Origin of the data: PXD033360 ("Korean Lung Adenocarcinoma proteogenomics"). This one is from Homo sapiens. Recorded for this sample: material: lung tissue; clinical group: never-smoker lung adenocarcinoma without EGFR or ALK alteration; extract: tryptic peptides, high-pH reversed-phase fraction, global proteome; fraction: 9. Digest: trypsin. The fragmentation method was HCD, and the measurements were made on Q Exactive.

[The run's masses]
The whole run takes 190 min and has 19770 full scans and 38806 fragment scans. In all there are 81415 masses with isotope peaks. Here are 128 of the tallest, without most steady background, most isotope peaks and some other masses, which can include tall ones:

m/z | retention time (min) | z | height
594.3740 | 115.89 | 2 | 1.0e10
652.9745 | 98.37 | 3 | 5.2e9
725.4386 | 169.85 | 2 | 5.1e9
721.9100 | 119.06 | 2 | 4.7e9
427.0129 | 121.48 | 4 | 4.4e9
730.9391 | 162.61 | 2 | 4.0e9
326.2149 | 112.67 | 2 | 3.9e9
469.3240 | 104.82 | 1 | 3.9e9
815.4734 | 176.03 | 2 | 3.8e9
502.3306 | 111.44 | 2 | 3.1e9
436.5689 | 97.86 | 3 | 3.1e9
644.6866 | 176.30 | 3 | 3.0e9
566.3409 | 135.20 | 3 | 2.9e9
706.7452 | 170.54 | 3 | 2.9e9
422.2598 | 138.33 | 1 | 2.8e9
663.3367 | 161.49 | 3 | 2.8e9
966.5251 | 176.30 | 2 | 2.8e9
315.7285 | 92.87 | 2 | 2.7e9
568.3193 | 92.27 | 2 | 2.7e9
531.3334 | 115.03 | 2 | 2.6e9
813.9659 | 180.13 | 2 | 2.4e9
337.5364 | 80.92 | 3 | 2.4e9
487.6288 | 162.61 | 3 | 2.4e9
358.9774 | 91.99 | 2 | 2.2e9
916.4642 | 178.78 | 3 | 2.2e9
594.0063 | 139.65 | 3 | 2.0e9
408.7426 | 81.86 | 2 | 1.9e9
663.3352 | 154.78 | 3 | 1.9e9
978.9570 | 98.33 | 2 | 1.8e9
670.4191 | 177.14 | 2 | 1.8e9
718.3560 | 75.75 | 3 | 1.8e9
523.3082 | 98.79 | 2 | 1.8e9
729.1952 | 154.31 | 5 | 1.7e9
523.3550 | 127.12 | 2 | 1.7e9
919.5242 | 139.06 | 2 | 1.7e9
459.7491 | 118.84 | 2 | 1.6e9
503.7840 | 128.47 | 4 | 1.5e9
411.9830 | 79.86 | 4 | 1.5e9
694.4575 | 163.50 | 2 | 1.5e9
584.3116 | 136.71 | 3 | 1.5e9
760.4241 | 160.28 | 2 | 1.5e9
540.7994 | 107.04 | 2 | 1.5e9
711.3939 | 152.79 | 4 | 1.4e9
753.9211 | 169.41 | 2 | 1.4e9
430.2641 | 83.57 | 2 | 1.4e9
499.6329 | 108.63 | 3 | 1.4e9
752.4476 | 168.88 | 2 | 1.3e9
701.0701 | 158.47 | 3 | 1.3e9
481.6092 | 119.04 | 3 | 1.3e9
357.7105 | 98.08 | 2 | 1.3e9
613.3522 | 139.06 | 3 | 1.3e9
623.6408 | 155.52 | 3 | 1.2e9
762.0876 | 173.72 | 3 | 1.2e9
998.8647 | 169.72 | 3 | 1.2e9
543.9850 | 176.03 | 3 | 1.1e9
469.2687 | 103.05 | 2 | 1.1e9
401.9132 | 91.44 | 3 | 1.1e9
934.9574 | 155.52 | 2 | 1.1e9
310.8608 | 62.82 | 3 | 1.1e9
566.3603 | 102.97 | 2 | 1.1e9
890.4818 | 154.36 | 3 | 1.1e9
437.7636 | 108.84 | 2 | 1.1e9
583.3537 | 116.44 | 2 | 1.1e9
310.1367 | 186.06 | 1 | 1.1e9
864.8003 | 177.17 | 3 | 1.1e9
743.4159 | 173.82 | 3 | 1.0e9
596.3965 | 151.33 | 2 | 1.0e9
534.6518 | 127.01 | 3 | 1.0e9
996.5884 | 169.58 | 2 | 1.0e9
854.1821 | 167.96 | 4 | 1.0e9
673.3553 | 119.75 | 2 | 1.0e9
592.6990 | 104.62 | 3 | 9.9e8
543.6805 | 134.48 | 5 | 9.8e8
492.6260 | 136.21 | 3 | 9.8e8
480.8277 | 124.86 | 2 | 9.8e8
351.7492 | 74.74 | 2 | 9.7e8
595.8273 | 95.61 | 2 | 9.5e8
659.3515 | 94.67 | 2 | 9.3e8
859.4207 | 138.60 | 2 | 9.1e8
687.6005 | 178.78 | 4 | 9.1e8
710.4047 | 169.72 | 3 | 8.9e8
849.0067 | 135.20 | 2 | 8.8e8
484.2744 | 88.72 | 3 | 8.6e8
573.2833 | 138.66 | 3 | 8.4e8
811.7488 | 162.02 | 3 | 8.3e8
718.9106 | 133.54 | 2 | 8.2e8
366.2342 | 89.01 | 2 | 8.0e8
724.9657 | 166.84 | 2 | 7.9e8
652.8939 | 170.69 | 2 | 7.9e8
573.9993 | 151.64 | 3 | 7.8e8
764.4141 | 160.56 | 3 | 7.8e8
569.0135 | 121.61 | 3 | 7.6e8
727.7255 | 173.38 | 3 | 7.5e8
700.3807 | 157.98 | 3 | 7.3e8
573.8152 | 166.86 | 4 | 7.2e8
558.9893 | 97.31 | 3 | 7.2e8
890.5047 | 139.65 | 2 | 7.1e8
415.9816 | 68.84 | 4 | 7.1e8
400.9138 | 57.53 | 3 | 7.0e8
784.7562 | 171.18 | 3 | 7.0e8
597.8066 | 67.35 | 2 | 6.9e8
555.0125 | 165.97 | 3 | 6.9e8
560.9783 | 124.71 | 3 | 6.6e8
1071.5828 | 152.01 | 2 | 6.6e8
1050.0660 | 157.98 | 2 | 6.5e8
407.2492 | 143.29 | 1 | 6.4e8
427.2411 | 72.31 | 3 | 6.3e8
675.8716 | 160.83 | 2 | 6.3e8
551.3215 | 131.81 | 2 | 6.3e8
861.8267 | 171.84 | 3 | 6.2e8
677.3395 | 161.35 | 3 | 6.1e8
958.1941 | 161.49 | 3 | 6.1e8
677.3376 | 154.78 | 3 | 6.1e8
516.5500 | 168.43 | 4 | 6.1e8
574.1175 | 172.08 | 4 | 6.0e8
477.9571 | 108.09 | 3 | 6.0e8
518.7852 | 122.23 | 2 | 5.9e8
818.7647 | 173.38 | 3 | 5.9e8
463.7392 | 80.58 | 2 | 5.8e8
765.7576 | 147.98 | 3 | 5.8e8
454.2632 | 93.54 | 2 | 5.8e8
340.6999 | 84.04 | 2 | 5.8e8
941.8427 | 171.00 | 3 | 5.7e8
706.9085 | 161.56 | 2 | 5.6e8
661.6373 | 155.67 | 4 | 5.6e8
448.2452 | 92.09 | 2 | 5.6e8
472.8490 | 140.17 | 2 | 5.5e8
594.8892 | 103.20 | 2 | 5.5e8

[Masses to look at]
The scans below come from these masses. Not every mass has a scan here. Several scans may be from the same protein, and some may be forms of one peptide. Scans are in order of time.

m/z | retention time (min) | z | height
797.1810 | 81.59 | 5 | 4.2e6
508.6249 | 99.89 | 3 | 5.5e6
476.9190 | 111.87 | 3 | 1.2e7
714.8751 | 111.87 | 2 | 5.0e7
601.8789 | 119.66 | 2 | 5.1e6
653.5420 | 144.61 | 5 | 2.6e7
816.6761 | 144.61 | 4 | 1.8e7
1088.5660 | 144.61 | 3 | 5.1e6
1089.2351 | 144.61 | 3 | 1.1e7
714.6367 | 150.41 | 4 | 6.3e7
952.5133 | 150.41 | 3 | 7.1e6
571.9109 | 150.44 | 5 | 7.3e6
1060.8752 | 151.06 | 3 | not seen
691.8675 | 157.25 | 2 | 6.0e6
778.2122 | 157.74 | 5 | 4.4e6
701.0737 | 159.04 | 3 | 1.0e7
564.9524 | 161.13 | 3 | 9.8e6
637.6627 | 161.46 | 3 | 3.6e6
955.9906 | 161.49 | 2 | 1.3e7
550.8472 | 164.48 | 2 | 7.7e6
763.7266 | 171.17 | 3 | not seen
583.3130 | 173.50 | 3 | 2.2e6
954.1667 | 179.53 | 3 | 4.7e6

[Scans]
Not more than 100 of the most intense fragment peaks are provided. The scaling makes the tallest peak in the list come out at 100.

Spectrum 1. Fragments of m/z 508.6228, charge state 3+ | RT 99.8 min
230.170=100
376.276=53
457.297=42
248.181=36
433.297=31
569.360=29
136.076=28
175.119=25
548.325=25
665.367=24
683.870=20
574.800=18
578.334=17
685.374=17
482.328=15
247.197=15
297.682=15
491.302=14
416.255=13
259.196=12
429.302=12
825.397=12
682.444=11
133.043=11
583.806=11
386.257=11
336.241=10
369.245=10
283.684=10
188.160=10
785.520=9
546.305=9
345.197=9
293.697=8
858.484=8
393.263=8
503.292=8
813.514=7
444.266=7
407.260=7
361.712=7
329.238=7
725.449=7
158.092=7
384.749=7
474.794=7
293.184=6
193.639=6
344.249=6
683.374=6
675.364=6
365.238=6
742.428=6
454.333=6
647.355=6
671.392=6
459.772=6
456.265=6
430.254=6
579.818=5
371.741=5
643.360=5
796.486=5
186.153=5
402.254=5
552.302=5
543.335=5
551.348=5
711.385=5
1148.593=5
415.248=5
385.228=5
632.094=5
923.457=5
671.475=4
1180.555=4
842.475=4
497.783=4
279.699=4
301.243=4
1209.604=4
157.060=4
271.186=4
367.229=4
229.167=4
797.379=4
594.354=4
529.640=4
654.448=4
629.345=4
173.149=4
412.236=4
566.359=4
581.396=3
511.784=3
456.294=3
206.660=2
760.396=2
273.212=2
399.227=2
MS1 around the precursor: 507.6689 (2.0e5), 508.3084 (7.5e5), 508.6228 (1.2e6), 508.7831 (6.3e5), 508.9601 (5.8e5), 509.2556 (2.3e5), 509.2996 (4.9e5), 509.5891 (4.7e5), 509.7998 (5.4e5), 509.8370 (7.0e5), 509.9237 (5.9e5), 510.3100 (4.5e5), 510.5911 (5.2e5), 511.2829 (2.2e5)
Fragment assignments: 376.28 (y1 +K(tmt)), 491.30 (y2 +D), 578.33 (y3 +S), 665.37 (y4 +S), 825.40 (y5 +C(cam)), 193.64 (b1^2+ +(tmt)-R), 293.70 (b3^2+ +IS), 430.25 (b5^2+ +IC(cam)), 1148.59 (b8 +SSD), 574.80 (b8^2+), 647.36 (y4-18), 482.33 (b2-17), 569.36 (b3-17), 682.44 (b4-17), 842.48 (b5-17), 133.04 (Imm-C(cam)), 230.17 (cleaved tag)
Call: (tmt)-RISIC(cam)SSDK(tmt) - 0.90
From: Histone deacetylase 1 (HDAC1, Q13547)

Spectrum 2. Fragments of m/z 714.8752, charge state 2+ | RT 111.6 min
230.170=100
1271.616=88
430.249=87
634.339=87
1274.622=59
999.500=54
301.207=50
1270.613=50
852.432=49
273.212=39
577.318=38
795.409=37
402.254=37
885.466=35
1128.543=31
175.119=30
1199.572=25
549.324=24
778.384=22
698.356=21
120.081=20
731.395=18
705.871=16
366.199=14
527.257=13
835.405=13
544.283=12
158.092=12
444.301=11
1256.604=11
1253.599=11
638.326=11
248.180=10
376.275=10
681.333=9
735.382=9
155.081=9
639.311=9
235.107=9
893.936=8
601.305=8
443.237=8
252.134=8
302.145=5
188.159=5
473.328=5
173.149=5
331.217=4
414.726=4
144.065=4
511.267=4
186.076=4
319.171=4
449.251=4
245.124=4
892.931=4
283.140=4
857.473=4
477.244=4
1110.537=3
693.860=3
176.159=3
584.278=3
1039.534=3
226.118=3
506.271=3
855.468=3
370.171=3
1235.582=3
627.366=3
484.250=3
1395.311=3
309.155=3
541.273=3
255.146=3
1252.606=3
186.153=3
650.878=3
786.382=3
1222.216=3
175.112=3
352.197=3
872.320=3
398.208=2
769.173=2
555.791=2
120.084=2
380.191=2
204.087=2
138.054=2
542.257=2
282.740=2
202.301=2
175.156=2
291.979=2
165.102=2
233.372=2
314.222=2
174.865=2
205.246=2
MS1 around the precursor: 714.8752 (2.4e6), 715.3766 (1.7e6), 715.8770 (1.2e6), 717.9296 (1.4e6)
Fragment assignments: 175.12 (y1 +R), 319.17 (y3 +GS), 544.28 (y6 +PGA), 601.31 (y7 +G), 698.36 (y8 +P), 795.41 (y9 +P), 398.21 (y9^2+), 852.43 (y10 +G), 999.50 (y11 +F), 1128.54 (y12 +E), 301.21 (b1 +(tmt)-A), 430.25 (b2 +E), 577.32 (b3 +F), 634.34 (b4 +G), 731.40 (b5 +P), 885.47 (b7 +PG), 1039.53 (b9 +PG), 158.09 (y1-17), 245.12 (y2-17), 302.15 (y3-17), 527.26 (y6-17), 584.28 (y7-17), 681.33 (y8-17), 778.38 (y9-17), 835.41 (y10-17), 1110.54 (y12-18), 273.21 (a1), 402.25 (a2), 549.32 (a3), 857.47 (a7), 705.87 (precursor-18^2+), 155.08 (int(GP)), 226.12 (int(PGA)), 252.13 (int(GPP)), 283.14 (int(GPGA)), 309.16 (int(GPPG)), 370.17 (int(PGAGS)), 380.19 (int(PGPGA)), 477.24 (int(PPGPGA)), 120.08 (Imm-F), 230.17 (cleaved tag)
Call: (tmt)-AEFGPPGPGAGSR - 0.99
From: Aminopeptidase B (RNPEP, Q9H4A4)

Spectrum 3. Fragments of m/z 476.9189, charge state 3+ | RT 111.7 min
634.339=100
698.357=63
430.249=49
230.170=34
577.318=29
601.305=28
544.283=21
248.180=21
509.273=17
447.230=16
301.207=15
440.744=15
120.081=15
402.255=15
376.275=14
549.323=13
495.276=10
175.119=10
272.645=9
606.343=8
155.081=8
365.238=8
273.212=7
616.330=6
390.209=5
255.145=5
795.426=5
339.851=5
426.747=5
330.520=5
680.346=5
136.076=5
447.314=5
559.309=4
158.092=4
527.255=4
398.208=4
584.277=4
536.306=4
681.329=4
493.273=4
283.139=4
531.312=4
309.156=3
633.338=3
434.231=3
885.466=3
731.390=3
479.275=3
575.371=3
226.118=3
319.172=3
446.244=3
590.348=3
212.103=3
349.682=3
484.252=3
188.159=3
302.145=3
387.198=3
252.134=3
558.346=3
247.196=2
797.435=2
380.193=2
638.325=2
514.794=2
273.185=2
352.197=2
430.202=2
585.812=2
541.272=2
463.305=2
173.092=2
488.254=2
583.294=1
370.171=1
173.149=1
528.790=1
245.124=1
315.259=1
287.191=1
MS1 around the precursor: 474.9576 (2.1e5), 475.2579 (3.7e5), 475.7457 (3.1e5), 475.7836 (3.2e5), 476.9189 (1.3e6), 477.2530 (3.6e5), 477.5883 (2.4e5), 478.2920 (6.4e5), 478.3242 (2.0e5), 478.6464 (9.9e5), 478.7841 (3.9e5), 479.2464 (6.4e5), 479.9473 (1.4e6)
The same neutral mass as scan 2, in a different charge state and at about the same time. Recurring here: that scan's b5, b7, y1, y3, y6, y7, y8 and y9^2+.
Fragment assignments: 175.12 (y1 +R), 319.17 (y3 +GS), 390.21 (y4 +A), 447.23 (y5 +G), 544.28 (y6 +P), 272.65 (y6^2+), 601.31 (y7 +G), 698.36 (y8 +P), 349.68 (y8^2+), 398.21 (y9^2+ +P), 301.21 (b1 +(tmt)-A), 430.25 (b2 +E), 577.32 (b3 +F), 634.34 (b4 +G), 731.39 (b5 +P), 885.47 (b7 +PG), 158.09 (y1-17), 245.12 (y2-17), 302.15 (y3-17), 430.20 (y5-17), 527.26 (y6-17), 583.29 (y7-18), 584.28 (y7-17), 680.35 (y8-18), 681.33 (y8-17), 559.31 (b3-18), 616.33 (b4-18), 273.21 (a1), 402.26 (a2), 549.32 (a3), 606.34 (a4), 155.08 (int(GP)), 212.10 (int(GPG)), 226.12 (int(PGA)), 252.13 (int(GPP)), 283.14 (int(GPGA)), 309.16 (int(GPPG)), 370.17 (int(PGAGS)), 380.19 (int(PGPGA)), 120.08 (Imm-F), 230.17 (cleaved tag)
Call: (tmt)-AEFGPPGPGAGSR - 0.99
From: Aminopeptidase B (RNPEP, Q9H4A4)

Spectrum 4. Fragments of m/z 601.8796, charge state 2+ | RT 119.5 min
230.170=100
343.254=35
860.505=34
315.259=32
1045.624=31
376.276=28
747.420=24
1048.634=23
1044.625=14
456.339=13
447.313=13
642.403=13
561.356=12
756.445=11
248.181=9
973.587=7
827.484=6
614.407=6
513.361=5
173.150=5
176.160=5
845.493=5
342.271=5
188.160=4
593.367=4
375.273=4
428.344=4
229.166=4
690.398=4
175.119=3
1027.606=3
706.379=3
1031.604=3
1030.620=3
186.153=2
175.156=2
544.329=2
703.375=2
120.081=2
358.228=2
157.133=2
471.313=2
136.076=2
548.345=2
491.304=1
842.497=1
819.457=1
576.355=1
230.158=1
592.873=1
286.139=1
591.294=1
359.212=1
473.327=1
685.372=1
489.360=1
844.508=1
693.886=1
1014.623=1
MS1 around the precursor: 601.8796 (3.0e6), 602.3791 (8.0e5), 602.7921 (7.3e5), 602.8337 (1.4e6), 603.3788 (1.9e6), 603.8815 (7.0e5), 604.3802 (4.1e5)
Fragment assignments: 376.28 (y1 +K(tmt)), 447.31 (y2 +A), 561.36 (y3 +N), 690.40 (y4 +E), 747.42 (y5 +G), 860.51 (y6 +L), 343.25 (b1 +(tmt)-I), 456.34 (b2 +L), 513.36 (b3 +G), 642.40 (b4 +E), 756.45 (b5 +N), 827.48 (b6 +A), 544.33 (y3-17), 842.50 (y6-18), 315.26 (a1), 428.34 (a2), 614.41 (a4), 592.87 (precursor-18^2+), 593.37 (precursor-17^2+), 230.17 (cleaved tag)
Call: (tmt)-ILGENAK(tmt) - 0.99
From: Activating signal cointegrator 1 complex subunit 3 (ASCC3, Q8N3C0)

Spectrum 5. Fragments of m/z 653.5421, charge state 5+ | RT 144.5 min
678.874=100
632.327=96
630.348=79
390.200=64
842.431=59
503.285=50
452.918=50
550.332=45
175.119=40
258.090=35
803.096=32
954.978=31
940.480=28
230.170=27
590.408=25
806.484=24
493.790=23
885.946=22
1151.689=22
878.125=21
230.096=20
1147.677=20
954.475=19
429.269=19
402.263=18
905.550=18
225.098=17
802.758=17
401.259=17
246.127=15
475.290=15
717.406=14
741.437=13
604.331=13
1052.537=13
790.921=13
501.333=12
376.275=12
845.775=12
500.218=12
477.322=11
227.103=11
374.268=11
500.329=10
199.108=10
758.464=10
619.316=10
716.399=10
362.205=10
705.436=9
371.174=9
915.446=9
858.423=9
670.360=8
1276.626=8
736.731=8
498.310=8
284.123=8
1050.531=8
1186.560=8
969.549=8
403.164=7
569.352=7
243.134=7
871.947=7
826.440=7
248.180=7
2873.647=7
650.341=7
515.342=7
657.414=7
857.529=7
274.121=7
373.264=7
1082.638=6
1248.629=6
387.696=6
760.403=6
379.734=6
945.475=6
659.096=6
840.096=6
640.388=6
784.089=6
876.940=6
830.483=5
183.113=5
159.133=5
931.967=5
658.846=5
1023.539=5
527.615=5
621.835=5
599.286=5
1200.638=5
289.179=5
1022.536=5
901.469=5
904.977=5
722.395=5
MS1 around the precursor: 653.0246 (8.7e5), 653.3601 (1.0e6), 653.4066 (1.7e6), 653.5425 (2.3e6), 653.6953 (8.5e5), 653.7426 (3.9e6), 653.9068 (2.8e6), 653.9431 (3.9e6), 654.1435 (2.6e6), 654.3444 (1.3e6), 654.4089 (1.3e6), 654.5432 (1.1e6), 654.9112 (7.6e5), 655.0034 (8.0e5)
Fragment assignments: 175.12 (y1 +R), 515.34 (y4 +ALR), 657.41 (y6 +AA), 758.46 (y7 +T), 379.73 (y7^2+), 857.53 (y8 +V), 429.27 (y8^2+), 493.79 (y9^2+ +E), 550.33 (y10^2+ +L), 630.35 (y11^2+ +C(cam)), 678.87 (y12^2+ +P), 452.92 (y12^3+), 790.92 (y14^2+ +SH), 527.62 (y14^3+), 904.98 (y16^2+ +LD), 802.76 (y22^3+), 845.78 (y23^3+ +E), 878.13 (y24^3+ +P), 390.20 (b1 +(tmt)-C(cam)), 503.29 (b2 +L), 632.33 (b3 +E), 858.42 (b5 +PE), 915.45 (b6 +G), 1186.56 (b9 +AAE), 842.43 (b13^2+), 885.95 (b14^2+ +S), 954.48 (b15^2+ +H), 498.31 (y4-17), 569.35 (y5-17), 640.39 (y6-17), 741.44 (y7-17), 969.55 (y9-17), 1082.64 (y10-17), 621.84 (y11-17^2+), 670.36 (y12-17^2+), 876.94 (b14-18^2+), 945.48 (b15-18^2+), 362.21 (a1), 475.29 (a2), 604.33 (a3), 199.11 (int(EP-28)), 225.10 (int(SH)), 227.10 (int(EP)), 230.10 (int(PC(cam)-28)), 243.13 (int(LE)), 246.13 (int(C(cam)L-28)), 258.09 (int(PC(cam))), 274.12 (int(C(cam)L)), 284.12 (int(PEG)), 371.17 (int(PC(cam)L)), 403.16 (int(C(cam)LE)), 500.22 (int(PC(cam)LE)), 599.29 (int(PC(cam)LEV)), 230.17 (cleaved tag), 803.10 (y22^3+ isotope), 954.98 (b15^2+ isotope)
Call: (tmt)-C(cam)LEPEGAAELRLDSHPC(cam)LEVTAAALRR - 0.99
From: Aminopeptidase B (RNPEP, Q9H4A4)

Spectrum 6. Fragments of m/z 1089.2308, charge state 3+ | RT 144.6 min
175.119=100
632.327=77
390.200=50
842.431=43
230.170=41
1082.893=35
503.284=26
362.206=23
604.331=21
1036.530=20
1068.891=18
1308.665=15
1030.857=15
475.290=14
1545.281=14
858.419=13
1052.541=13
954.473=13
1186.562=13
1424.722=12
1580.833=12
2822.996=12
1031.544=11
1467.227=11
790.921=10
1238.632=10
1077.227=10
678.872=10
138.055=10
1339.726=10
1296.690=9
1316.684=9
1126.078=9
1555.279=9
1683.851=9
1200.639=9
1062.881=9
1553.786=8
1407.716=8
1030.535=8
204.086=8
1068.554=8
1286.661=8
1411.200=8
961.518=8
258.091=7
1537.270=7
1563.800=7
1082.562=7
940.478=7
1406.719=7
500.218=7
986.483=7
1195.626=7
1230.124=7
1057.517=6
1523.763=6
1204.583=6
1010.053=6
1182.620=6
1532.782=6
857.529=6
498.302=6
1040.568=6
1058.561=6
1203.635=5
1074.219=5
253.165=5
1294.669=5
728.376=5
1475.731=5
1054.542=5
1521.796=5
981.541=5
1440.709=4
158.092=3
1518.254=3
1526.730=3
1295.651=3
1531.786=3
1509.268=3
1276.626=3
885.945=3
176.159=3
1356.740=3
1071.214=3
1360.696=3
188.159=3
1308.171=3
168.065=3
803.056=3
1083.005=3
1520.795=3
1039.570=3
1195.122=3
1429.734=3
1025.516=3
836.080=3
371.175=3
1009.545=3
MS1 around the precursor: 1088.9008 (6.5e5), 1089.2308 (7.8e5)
Fragment assignments: 175.12 (y1 +R), 857.53 (y8), 1356.74 (y12), 678.87 (y12^2+), 1580.83 (y14 +SH), 790.92 (y14^2+), 1039.57 (y18^2+), 1203.64 (y22^2+), 1316.68 (y24^2+ +PE), 390.20 (b1 +(tmt)-C(cam)), 503.28 (b2 +L), 632.33 (b3 +E), 858.42 (b5 +PE), 986.48 (b7 +GA), 1057.52 (b8 +A), 1186.56 (b9 +E), 728.38 (b11^2+ +LR), 1683.85 (b13 +LD), 842.43 (b13^2+), 885.95 (b14^2+ +S), 954.47 (b15^2+ +H), 1083.01 (b17^2+ +PC(cam)), 1467.23 (b25^2+), 1545.28 (b26^2+ +R), 158.09 (y1-17), 1339.73 (y12-17), 1563.80 (y14-17), 1195.12 (y22-17^2+), 1308.17 (y24-17^2+), 362.21 (a1), 475.29 (a2), 604.33 (a3), 1082.56 (precursor-18^3+), 1082.89 (precursor-17^3+), 258.09 (int(PC(cam))), 371.18 (int(PC(cam)L)), 498.30 (int(LRLD)), 500.22 (int(PC(cam)LE)), 230.17 (cleaved tag), 1195.63 (y22-17^2+ isotope), 1308.67 (y24-17^2+ isotope)
Call: (tmt)-C(cam)LEPEGAAELRLDSHPC(cam)LEVTAAALRR at M+2 - 0.99
From: Aminopeptidase B (RNPEP, Q9H4A4)

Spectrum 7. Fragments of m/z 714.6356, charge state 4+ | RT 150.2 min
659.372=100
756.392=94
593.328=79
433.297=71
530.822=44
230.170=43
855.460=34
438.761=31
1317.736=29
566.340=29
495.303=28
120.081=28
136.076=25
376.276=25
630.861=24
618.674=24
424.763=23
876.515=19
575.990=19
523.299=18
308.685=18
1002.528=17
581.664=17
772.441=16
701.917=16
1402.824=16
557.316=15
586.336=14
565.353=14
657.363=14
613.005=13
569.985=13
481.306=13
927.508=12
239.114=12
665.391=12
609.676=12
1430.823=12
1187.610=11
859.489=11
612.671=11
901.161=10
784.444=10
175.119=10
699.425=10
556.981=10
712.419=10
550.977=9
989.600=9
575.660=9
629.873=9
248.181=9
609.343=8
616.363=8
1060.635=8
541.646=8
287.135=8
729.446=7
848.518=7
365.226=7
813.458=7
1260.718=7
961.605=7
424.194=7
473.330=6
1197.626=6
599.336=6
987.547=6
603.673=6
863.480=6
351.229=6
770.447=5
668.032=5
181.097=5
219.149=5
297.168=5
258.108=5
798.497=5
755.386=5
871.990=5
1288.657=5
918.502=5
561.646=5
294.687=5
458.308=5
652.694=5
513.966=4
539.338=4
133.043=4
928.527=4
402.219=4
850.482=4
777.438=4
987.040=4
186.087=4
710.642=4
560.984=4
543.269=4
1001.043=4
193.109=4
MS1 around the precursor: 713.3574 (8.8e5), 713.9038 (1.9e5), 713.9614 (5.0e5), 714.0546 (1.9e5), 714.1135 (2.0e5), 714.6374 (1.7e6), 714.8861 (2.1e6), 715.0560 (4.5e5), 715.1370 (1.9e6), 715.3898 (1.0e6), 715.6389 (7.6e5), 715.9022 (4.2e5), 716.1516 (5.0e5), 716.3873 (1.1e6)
Fragment assignments: 376.28 (y1 +K(tmt)), 433.30 (y2 +G), 593.33 (y3 +C(cam)), 297.17 (y3^2+), 756.39 (y4 +Y), 855.46 (y5 +V), 1002.53 (y6 +F), 1187.61 (y8 +GQ), 1288.66 (y9 +T), 616.36 (b3 +(tmt)-RTE), 308.69 (b3^2+), 729.45 (b4 +L), 365.23 (b4^2+), 876.52 (b5 +F), 438.76 (b5^2+), 989.60 (b6 +I), 495.30 (b6^2+), 1060.64 (b7 +A), 530.82 (b7^2+), 566.34 (b8^2+ +A), 1260.72 (b9 +E), 630.86 (b9^2+), 1317.74 (b10 +G), 659.37 (b10^2+), 1430.82 (b11 +I), 784.44 (b12^2+ +H), 523.30 (b12^3+), 556.98 (b13^3+ +T), 863.48 (b14^2+ +G), 575.99 (b14^3+), 927.51 (b15^2+ +Q), 618.67 (b15^3+), 1001.04 (b16^2+ +F), 599.34 (b3-17), 712.42 (b4-17), 859.49 (b5-17), 918.50 (b15-18^2+), 848.52 (a5), 961.61 (a6), 1402.82 (a11), 186.09 (int(GQ)), 239.11 (int(HT)), 258.11 (int(AEG)), 287.14 (int(TGQ)), 424.19 (int(HTGQ)), 120.08 (Imm-F), 133.04 (Imm-C(cam)), 136.08 (Imm-Y), 230.17 (cleaved tag), 557.32 (b13^3+ isotope)
Call: (tmt)-RTELFIAAEGIHTGQFVYC(cam)GK(tmt) - 0.99
From: Large ribosomal subunit protein uL2 (RPL8, P62917)

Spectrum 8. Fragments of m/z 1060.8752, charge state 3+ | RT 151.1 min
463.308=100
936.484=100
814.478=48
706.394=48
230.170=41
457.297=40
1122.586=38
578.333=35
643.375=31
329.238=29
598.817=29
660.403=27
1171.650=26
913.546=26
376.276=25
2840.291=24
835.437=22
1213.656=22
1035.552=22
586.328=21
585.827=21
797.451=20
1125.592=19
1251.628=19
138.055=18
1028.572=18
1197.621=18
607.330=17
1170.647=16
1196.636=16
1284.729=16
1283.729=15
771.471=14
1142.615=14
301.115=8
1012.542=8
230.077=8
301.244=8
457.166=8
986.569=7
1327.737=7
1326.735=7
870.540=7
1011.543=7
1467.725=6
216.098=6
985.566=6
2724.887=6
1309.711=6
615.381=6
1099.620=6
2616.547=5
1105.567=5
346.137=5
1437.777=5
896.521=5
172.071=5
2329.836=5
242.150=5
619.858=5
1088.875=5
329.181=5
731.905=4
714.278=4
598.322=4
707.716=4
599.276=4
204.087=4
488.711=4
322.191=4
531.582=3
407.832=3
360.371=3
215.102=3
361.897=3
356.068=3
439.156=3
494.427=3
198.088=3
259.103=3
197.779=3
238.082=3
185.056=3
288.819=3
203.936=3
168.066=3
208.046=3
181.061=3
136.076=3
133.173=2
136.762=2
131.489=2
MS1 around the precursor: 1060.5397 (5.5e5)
Fragment assignments: no assignments
Call: no peptide assigned

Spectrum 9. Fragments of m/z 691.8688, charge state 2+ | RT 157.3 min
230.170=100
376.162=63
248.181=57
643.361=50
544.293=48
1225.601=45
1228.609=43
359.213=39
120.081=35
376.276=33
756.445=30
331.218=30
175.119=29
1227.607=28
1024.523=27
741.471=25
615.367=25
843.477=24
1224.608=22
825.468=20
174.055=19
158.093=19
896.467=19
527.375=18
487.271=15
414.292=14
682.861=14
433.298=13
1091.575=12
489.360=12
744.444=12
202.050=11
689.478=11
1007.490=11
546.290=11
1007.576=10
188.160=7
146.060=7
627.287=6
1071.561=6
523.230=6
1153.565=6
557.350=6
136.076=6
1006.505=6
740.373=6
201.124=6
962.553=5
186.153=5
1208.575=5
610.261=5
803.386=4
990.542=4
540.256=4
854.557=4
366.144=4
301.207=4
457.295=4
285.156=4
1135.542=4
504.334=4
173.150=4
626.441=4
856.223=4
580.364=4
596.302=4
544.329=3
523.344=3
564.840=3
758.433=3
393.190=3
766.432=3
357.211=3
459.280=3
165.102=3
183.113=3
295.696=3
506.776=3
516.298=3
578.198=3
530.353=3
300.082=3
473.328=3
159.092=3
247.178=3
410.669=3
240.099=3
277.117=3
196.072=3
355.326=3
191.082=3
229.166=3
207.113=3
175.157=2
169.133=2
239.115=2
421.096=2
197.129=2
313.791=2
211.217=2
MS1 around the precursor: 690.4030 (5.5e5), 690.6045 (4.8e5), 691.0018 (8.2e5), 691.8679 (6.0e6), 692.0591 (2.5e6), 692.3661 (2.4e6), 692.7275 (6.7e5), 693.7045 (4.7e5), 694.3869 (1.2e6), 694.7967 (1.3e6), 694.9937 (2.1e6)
Fragment assignments: 175.12 (y1 +R), 393.19 (y2 +W(diox)), 540.26 (y3 +F), 627.29 (y4 +S), 740.37 (y5 +L), 896.47 (y7 +GV), 1024.52 (y8 +Q), 359.21 (b1 +(tmt)-E), 487.27 (b2 +Q), 544.29 (b3 +G), 643.36 (b4 +V), 756.45 (b5 +L), 843.48 (b6 +S), 990.54 (b7 +F), 158.09 (y1-17), 376.16 (y2-17), 523.23 (y3-17), 610.26 (y4-17), 1006.51 (y8-18), 1007.49 (y8-17), 825.47 (b6-18), 331.22 (a1), 459.28 (a2), 516.30 (a3), 615.37 (a4), 962.55 (a7), 682.86 (precursor-18^2+), 183.11 (int(LS-18)), 201.12 (int(LS)), 285.16 (int(QGV)), 357.21 (int(GVLS)), 366.14 (int(FW(diox))), 120.08 (Imm-F), 159.09 (Imm-W), 230.17 (cleaved tag)
Call: (tmt)-EQGVLSFW(diox)R - 0.90
From: ADP/ATP translocase 2 (SLC25A5, P05141) (or a close relative)

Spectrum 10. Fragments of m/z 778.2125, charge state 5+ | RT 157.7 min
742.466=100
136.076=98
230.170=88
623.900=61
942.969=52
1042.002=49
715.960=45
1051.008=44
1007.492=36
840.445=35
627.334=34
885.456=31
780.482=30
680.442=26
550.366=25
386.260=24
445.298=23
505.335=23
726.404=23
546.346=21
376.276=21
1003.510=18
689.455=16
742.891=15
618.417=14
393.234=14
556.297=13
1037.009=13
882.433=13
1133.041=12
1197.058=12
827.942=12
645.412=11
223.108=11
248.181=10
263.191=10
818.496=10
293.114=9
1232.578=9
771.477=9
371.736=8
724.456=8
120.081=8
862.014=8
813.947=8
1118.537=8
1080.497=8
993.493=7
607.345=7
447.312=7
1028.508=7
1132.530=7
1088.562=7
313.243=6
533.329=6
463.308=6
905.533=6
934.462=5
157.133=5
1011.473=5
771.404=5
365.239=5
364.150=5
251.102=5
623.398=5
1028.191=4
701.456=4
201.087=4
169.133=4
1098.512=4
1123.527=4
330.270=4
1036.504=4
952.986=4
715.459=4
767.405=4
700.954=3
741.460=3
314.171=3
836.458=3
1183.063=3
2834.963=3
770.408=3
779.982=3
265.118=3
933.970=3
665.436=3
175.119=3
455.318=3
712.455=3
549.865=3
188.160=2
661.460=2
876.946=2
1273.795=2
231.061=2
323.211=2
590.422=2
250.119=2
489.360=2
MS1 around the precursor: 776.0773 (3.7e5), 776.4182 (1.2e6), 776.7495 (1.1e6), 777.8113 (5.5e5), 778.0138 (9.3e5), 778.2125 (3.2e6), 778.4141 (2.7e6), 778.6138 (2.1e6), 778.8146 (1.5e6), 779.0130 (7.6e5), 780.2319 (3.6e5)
Fragment assignments: 376.28 (y1 +K(tmt)), 463.31 (y2 +S), 393.23 (b1 +(tmt)-Y), 556.30 (b2 +Y), 627.33 (b3 +A), 726.40 (b4 +V), 840.45 (b5 +N), 1003.51 (b6 +Y), 742.89 (b10^2+), 771.40 (b11^2+ +G), 827.94 (b12^2+ +I), 885.46 (b13^2+ +D), 942.97 (b14^2+ +D), 1007.49 (b15^2+ +E), 1051.01 (b16^2+ +S), 1132.53 (b17^2+ +Y), 1197.06 (b18^2+ +E), 1232.58 (b19^2+ +A), 445.30 (y2-18), 546.35 (y3-64), 645.41 (y4-64), 742.47 (y5-64), 876.95 (b13-17^2+), 933.97 (b14-18^2+), 934.46 (b14-17^2+), 1042.00 (b16-18^2+), 1123.53 (b17-18^2+), 365.24 (a1), 201.09 (int(EA)), 223.11 (int(SY-28)), 231.06 (int(DD)), 251.10 (int(SY)), 265.12 (int(YE-28)), 293.11 (int(YE)), 314.17 (int(EAI)), 364.15 (int(YEA)), 455.32 (int(K(tmt)P)), 505.34 (int(FK(tmt))), 618.42 (int(IFK(tmt))), 689.46 (int(AIFK(tmt))), 701.46 (int(FK(tmt)PV)), 120.08 (Imm-F), 136.08 (Imm-Y), 230.17 (cleaved tag), 1133.04 (b17^2+ isotope)
Call: (tmt)-YYAVNYPLRDGIDDESYEAIFK(tmt)PVM(ox)SK(tmt) - 0.99
From: Histone deacetylase 1 (HDAC1, Q13547)

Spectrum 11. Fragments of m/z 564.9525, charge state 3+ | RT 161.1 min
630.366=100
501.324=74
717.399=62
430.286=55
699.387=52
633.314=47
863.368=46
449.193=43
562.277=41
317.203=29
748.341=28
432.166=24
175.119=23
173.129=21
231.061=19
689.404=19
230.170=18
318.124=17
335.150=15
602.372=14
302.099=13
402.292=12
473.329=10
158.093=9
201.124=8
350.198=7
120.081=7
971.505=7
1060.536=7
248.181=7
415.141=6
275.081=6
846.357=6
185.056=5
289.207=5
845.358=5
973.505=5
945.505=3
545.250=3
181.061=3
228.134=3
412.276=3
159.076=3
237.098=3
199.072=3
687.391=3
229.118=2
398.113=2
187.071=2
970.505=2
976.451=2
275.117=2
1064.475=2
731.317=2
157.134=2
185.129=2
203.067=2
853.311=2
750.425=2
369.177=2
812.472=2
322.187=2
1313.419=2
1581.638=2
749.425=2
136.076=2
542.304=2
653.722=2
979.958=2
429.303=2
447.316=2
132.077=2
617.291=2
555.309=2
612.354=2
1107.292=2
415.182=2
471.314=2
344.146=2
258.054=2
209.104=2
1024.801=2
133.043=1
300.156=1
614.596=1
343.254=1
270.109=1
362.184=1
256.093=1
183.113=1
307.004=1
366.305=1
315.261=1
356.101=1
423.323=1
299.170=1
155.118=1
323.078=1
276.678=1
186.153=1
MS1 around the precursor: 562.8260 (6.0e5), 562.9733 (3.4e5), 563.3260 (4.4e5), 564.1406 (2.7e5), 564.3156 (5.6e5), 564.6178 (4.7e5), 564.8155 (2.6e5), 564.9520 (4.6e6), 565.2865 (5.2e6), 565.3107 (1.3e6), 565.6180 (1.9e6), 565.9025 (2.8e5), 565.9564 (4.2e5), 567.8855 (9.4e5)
Fragment assignments: 175.12 (y1 +R), 335.15 (y2 +C(cam)), 449.19 (y3 +N), 562.28 (y4 +L), 633.31 (y5 +A), 748.34 (y6 +D), 863.37 (y7 +D), 976.45 (y8 +I), 317.20 (b1 +(tmt)-S), 430.29 (b2 +L), 501.32 (b3 +A), 630.37 (b4 +E), 717.40 (b5 +S), 945.51 (b7 +ID), 1060.54 (b8 +D), 158.09 (y1-17), 318.12 (y2-17), 432.17 (y3-17), 545.25 (y4-17), 731.32 (y6-17), 845.36 (y7-18), 412.28 (b2-18), 612.35 (b4-18), 699.39 (b5-18), 812.47 (b6-18), 289.21 (a1), 402.29 (a2), 473.33 (a3), 602.37 (a4), 689.40 (a5), 157.13 (int(LA-28)), 159.08 (int(DA-28)), 173.13 (int(SI-28)), 183.11 (int(SI-18)), 185.13 (int(LA)), 187.07 (int(DA)), 201.12 (int(SI)), 203.07 (int(DD-28)), 228.13 (int(LN)), 229.12 (int(ID)), 231.06 (int(DD)), 275.08 (int(NC(cam))), 299.17 (int(ALN)), 300.16 (int(DAL)), 302.10 (int(DDA)), 344.15 (int(IDD)), 415.18 (int(IDDA)), 133.04 (Imm-C(cam)), 230.17 (cleaved tag), 846.36 (y7-18 isotope)
Call: (tmt)-SLAESIDDALNC(cam)R - 0.99
From: IQ motif and SEC7 domain-containing protein 1 (IQSEC1, Q6DN90)

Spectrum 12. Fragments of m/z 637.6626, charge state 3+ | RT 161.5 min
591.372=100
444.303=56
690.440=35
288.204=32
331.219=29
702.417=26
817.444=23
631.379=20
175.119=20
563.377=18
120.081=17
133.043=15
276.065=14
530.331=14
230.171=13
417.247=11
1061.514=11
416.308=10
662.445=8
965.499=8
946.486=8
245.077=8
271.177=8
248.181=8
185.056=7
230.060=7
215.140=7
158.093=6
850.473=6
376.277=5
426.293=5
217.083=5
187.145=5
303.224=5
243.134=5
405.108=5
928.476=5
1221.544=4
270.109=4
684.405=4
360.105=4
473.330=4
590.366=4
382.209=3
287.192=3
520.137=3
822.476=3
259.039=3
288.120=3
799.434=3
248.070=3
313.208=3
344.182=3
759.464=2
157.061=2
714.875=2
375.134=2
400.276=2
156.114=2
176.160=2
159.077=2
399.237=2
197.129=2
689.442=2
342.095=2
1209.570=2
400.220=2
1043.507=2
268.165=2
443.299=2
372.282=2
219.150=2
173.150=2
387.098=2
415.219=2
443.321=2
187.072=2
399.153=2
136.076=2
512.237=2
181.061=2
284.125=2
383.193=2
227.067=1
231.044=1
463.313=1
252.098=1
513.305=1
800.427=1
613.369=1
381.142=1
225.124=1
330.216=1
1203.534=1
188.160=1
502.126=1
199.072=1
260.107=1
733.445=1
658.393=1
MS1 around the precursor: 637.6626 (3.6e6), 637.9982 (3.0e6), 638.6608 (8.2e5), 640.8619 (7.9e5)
Fragment assignments: 175.12 (y1 +R), 288.20 (y2 +L), 417.25 (y3 +E), 530.33 (y4 +L), 631.38 (y5 +T), 702.42 (y6 +A), 817.44 (y7 +D), 946.49 (y8 +E), 1061.51 (y9 +D), 1221.54 (y10 +C(cam)), 331.22 (b1 +(tmt)-T), 444.30 (b2 +I), 591.37 (b3 +F), 690.44 (b4 +V), 850.47 (b5 +C(cam)), 965.50 (b6 +D), 1209.57 (b8 +ED), 158.09 (y1-17), 271.18 (y2-17), 399.24 (y3-18), 400.22 (y3-17), 513.31 (y4-17), 613.37 (y5-18), 684.41 (y6-18), 799.43 (y7-18), 928.48 (y8-18), 1043.51 (y9-18), 1203.53 (y10-18), 426.29 (b2-18), 303.22 (a1), 416.31 (a2), 563.38 (a3), 662.45 (a4), 822.48 (a5), 159.08 (int(DA-28)), 187.07 (int(DA)), 187.15 (int(TL-28)), 197.13 (int(TL-18)), 215.14 (int(TL)), 217.08 (int(DE-28)), 225.12 (int(LE-18)), 227.07 (int(DE-18)), 243.13 (int(LE)), 245.08 (int(DE)), 248.07 (int(C(cam)D-28)), 260.11 (int(VC(cam))), 270.11 (int(DAT-18)), 276.07 (int(C(cam)D)), 288.12 (int(DAT)), 342.10 (int(DED-18)), 344.18 (int(TLE)), 360.11 (int(DED)), 375.13 (int(VC(cam)D)), 387.10 (int(C(cam)DE-18)), 405.11 (int(C(cam)DE)), 415.22 (int(ATLE)), 520.14 (int(C(cam)DED)), 120.08 (Imm-F), 133.04 (Imm-C(cam)), 230.17 (cleaved tag)
Call: (tmt)-TIFVC(cam)DEDATLELR - 0.99
From: Glucosamine-6-phosphate deaminase 2 (GNPDA2, Q8TDQ7)

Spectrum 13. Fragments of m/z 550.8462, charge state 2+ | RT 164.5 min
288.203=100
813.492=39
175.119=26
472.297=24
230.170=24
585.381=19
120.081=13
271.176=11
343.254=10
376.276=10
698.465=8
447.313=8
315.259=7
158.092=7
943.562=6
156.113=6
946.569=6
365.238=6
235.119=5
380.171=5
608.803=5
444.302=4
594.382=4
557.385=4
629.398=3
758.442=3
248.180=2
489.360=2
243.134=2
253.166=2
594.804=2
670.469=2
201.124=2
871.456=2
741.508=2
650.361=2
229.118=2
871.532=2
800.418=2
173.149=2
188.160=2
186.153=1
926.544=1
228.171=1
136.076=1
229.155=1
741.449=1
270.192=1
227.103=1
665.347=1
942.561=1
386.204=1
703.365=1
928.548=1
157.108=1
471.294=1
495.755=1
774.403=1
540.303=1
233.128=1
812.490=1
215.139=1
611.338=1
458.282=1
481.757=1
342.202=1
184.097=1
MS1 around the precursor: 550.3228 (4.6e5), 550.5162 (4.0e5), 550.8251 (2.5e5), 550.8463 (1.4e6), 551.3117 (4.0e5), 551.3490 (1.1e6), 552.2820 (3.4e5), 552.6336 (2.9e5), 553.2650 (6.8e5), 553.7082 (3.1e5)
Fragment assignments: 175.12 (y1 +R), 288.20 (y2 +L), 629.40 (y5 +LLD), 758.44 (y6 +E), 343.25 (b1 +(tmt)-L), 472.30 (b2 +E), 585.38 (b3 +L), 698.47 (b4 +L), 813.49 (b5 +D), 157.11 (y1-18), 158.09 (y1-17), 270.19 (y2-18), 271.18 (y2-17), 386.20 (y3-17), 315.26 (a1), 444.30 (a2), 557.39 (a3), 670.47 (a4), 201.12 (int(LD-28)), 215.14 (int(EL-28)), 229.12 (int(LD)), 243.13 (int(EL)), 342.20 (int(LLD)), 230.17 (cleaved tag)
Call: (tmt)-LELLDLR - 0.50 / (tmt)-LEILDLR - 0.50
These differ only by I and L, which have the same mass.
From: Toll-like receptor 8 (TLR8, Q9NR97) (or a close relative)

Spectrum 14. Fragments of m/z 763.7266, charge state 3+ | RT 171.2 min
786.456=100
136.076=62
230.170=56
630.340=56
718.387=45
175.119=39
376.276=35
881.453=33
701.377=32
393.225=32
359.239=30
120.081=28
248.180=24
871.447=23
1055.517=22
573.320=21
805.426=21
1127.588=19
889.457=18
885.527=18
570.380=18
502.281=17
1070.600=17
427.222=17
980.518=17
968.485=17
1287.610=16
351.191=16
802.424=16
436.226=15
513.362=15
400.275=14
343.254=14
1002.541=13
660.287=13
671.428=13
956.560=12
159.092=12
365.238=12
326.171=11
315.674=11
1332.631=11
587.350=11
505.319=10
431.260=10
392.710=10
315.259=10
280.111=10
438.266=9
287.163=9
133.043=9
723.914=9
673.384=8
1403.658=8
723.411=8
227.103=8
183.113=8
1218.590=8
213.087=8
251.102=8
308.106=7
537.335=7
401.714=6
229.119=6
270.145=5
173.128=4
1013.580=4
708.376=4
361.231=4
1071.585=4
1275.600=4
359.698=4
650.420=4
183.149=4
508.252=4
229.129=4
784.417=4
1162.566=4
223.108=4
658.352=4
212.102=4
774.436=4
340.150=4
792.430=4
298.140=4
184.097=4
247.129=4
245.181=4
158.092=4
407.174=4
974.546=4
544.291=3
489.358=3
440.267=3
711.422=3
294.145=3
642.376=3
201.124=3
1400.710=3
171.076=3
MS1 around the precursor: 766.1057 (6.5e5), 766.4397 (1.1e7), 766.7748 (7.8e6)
Fragment assignments: 175.12 (y1 +R), 393.23 (y3 +FA), 508.25 (y4 +D), 718.39 (y6 +PL), 359.70 (y6^2+), 881.45 (y7 +Y), 980.52 (y8 +V), 1127.59 (y9 +F), 1287.61 (y10 +C(cam)), 1400.71 (y11 +L), 502.28 (b4), 573.32 (b5 +A), 630.34 (b6 +G), 701.38 (b7 +A), 802.42 (b8 +T), 889.46 (b9 +S), 1002.54 (b10 +L), 1162.57 (b11 +C(cam)), 158.09 (y1-17), 229.13 (y2-17), 784.42 (b8-18), 871.45 (b9-18), 673.38 (a7), 774.44 (a8), 974.55 (a10), 326.17 (int(PLD)), 407.17 (int(C(cam)FV)), 120.08 (Imm-F), 133.04 (Imm-C(cam)), 136.08 (Imm-Y), 230.17 (cleaved tag)
Call: (tmt)-SGGAAGATSLC(cam)FVYPLDFAR - 0.90
From: ADP/ATP translocase 2 (SLC25A5, P05141) (or a close relative)

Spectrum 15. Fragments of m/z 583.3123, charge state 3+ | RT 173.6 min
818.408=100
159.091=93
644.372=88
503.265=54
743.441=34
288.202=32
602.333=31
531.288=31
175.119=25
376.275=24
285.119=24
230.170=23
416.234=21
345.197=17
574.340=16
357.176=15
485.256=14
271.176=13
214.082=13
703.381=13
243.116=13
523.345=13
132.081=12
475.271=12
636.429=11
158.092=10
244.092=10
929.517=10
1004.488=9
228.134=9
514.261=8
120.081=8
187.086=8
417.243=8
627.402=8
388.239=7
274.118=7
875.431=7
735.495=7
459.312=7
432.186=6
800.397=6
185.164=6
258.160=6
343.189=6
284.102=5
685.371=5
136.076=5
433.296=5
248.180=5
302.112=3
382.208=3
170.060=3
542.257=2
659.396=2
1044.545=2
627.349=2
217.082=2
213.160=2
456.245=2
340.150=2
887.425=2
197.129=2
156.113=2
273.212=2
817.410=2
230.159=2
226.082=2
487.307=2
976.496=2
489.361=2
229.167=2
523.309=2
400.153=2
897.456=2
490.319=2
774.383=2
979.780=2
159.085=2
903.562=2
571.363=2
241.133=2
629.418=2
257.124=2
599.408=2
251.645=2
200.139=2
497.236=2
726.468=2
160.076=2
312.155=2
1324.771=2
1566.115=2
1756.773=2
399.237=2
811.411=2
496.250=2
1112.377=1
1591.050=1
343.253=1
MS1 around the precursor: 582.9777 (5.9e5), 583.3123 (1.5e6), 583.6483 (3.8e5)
Fragment assignments: 175.12 (y1 +R), 288.20 (y2 +L), 417.24 (y3 +E), 531.29 (y4 +N), 644.37 (y5 +I), 743.44 (y6 +V), 929.52 (y7 +W), 1044.55 (y8 +D), 345.20 (b1 +(tmt)-D), 416.23 (b2 +A), 503.27 (b3 +S), 602.33 (b4 +V), 703.38 (b5 +T), 818.41 (b6 +D), 1004.49 (b7 +W), 158.09 (y1-17), 271.18 (y2-17), 399.24 (y3-18), 514.26 (y4-17), 627.35 (y5-17), 485.26 (b3-18), 685.37 (b5-18), 800.40 (b6-18), 388.24 (a2), 475.27 (a3), 574.34 (a4), 976.50 (a7), 185.16 (int(VI-28)), 200.14 (int(IN-28)), 213.16 (int(VI)), 217.08 (int(TD)), 226.08 (int(NE-18)), 228.13 (int(IN)), 244.09 (int(NE)), 274.12 (int(DW-28)), 302.11 (int(DW)), 357.18 (int(INE)), 456.25 (int(VINE)), 159.09 (Imm-W), 230.17 (cleaved tag)
Call: (tmt)-DASVTDWVINELR at M+1 - 0.99
From: Toll-like receptor 8 (TLR8, Q9NR97)

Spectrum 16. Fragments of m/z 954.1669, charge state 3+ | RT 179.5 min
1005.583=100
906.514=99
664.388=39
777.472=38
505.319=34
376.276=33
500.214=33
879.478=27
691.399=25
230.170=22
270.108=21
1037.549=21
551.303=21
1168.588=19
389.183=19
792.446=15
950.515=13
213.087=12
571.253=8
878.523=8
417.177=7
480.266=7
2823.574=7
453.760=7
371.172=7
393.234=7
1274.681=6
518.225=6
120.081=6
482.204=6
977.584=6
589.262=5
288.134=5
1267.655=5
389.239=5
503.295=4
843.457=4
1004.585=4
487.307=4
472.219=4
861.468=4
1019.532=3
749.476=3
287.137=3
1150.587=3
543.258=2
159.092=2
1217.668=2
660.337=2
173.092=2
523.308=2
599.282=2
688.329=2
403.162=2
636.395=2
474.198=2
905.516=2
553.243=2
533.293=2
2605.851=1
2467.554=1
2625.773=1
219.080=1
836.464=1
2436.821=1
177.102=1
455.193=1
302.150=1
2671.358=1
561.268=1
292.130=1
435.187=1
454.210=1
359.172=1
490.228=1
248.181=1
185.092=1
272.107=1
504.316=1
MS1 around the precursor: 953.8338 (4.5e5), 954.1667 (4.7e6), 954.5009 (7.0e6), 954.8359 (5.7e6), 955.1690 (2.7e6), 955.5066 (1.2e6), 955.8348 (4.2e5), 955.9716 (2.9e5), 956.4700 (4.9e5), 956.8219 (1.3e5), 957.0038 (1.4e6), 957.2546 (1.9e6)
Fragment assignments: 376.28 (y1 +K(tmt)), 505.32 (y2 +E), 691.40 (y3 +W), 792.45 (y4 +T), 879.48 (y5 +S), 950.52 (y6 +A), 1037.55 (y7 +S), 1168.59 (y8 +M), 1267.66 (y9 +V), 393.23 (b1 +(tmt)-Y), 480.27 (b2 +S), 551.30 (b3 +A), 664.39 (b4 +L), 777.47 (b5 +I), 906.51 (b6 +E), 1005.58 (b7 +V), 1217.67 (b9 +PD), 1274.68 (b10 +G), 487.31 (y2-18), 861.47 (y5-18), 1019.53 (y7-18), 1150.59 (y8-18), 533.29 (b3-18), 523.31 (a3), 636.40 (a4), 749.48 (a5), 878.52 (a6), 977.58 (a7), 173.09 (int(TA)), 185.09 (int(PD-28)), 213.09 (int(PD)), 219.08 (int(MS)), 270.11 (int(PDG)), 288.13 (int(TW)), 389.18 (int(AVMS)), 417.18 (int(TWE)), 518.23 (int(PDGFT)), 589.26 (int(PDGFTA)), 120.08 (Imm-F), 159.09 (Imm-W), 230.17 (cleaved tag)
Call: (tmt)-YSALIEVPDGFTAVMSASTWEK(tmt) - 0.99
From: Aminopeptidase B (RNPEP, Q9H4A4)

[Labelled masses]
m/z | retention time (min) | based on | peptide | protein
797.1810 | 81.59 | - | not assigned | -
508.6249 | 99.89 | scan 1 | (tmt)-RISIC(cam)SSDK(tmt) | HDAC1
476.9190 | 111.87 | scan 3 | (tmt)-AEFGPPGPGAGSR | RNPEP
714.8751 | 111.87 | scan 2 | (tmt)-AEFGPPGPGAGSR | RNPEP
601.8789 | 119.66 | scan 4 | (tmt)-ILGENAK(tmt) | ASCC3
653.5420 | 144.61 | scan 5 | (tmt)-C(cam)LEPEGAAELRLDSHPC(cam)LEVTAAALRR | RNPEP
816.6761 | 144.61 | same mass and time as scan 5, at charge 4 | (tmt)-C(cam)LEPEGAAELRLDSHPC(cam)LEVTAAALRR | RNPEP
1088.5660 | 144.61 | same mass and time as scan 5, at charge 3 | (tmt)-C(cam)LEPEGAAELRLDSHPC(cam)LEVTAAALRR | RNPEP
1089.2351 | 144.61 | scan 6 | (tmt)-C(cam)LEPEGAAELRLDSHPC(cam)LEVTAAALRR at M+2 | RNPEP
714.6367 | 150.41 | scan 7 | (tmt)-RTELFIAAEGIHTGQFVYC(cam)GK(tmt) | RPL8
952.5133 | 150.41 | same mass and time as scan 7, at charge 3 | (tmt)-RTELFIAAEGIHTGQFVYC(cam)GK(tmt) | RPL8
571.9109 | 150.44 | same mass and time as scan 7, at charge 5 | (tmt)-RTELFIAAEGIHTGQFVYC(cam)GK(tmt) | RPL8
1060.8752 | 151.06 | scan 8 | not assigned | -
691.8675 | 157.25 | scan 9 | (tmt)-EQGVLSFW(diox)R | SLC25A5 (or a close relative)
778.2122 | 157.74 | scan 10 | (tmt)-YYAVNYPLRDGIDDESYEAIFK(tmt)PVM(ox)SK(tmt) | HDAC1
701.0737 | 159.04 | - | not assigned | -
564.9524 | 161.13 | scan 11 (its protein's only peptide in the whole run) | (tmt)-SLAESIDDALNC(cam)R | IQSEC1 (rests on one peptide)
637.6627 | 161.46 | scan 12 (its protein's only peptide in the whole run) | (tmt)-TIFVC(cam)DEDATLELR | GNPDA2 (rests on one peptide)
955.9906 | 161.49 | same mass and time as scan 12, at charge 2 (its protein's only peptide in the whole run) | (tmt)-TIFVC(cam)DEDATLELR | GNPDA2 (rests on one peptide)
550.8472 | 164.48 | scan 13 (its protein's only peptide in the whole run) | (tmt)-LELLDLR (I or L uncertain) | TLR8 (or a close relative) (rests on one peptide)
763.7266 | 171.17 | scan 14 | (tmt)-SGGAAGATSLC(cam)FVYPLDFAR | SLC25A5 (or a close relative)
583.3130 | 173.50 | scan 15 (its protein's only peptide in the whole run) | (tmt)-DASVTDWVINELR at M+1 | TLR8 (rests on one peptide)
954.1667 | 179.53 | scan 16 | (tmt)-YSALIEVPDGFTAVMSASTWEK(tmt) | RNPEP

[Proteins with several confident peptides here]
- Scans 1 and 10: 2 peptides of Histone deacetylase 1 (HDAC1, Q13547). These scans cover residues 221-247 and 404-412 of its 482 residues.
- Scans 2, 3, 5, 6 and 16: 3 peptides of Aminopeptidase B (RNPEP, Q9H4A4). These scans cover residues 45-57, 69-95 and 191-212 of its 650 residues.
- Scans 9 and 14: 2 peptides of ADP/ATP translocase 2 (SLC25A5, P05141). These scans cover residues 64-72 and 119-138 of its 298 residues. Each could also come from a close relative.
- Scans 13 and 15: 2 peptides of Toll-like receptor 8 (TLR8, Q9NR97). These scans cover residues 690-696 and 890-902 of its 1041 residues. 1 of the peptides could also come from a close relative.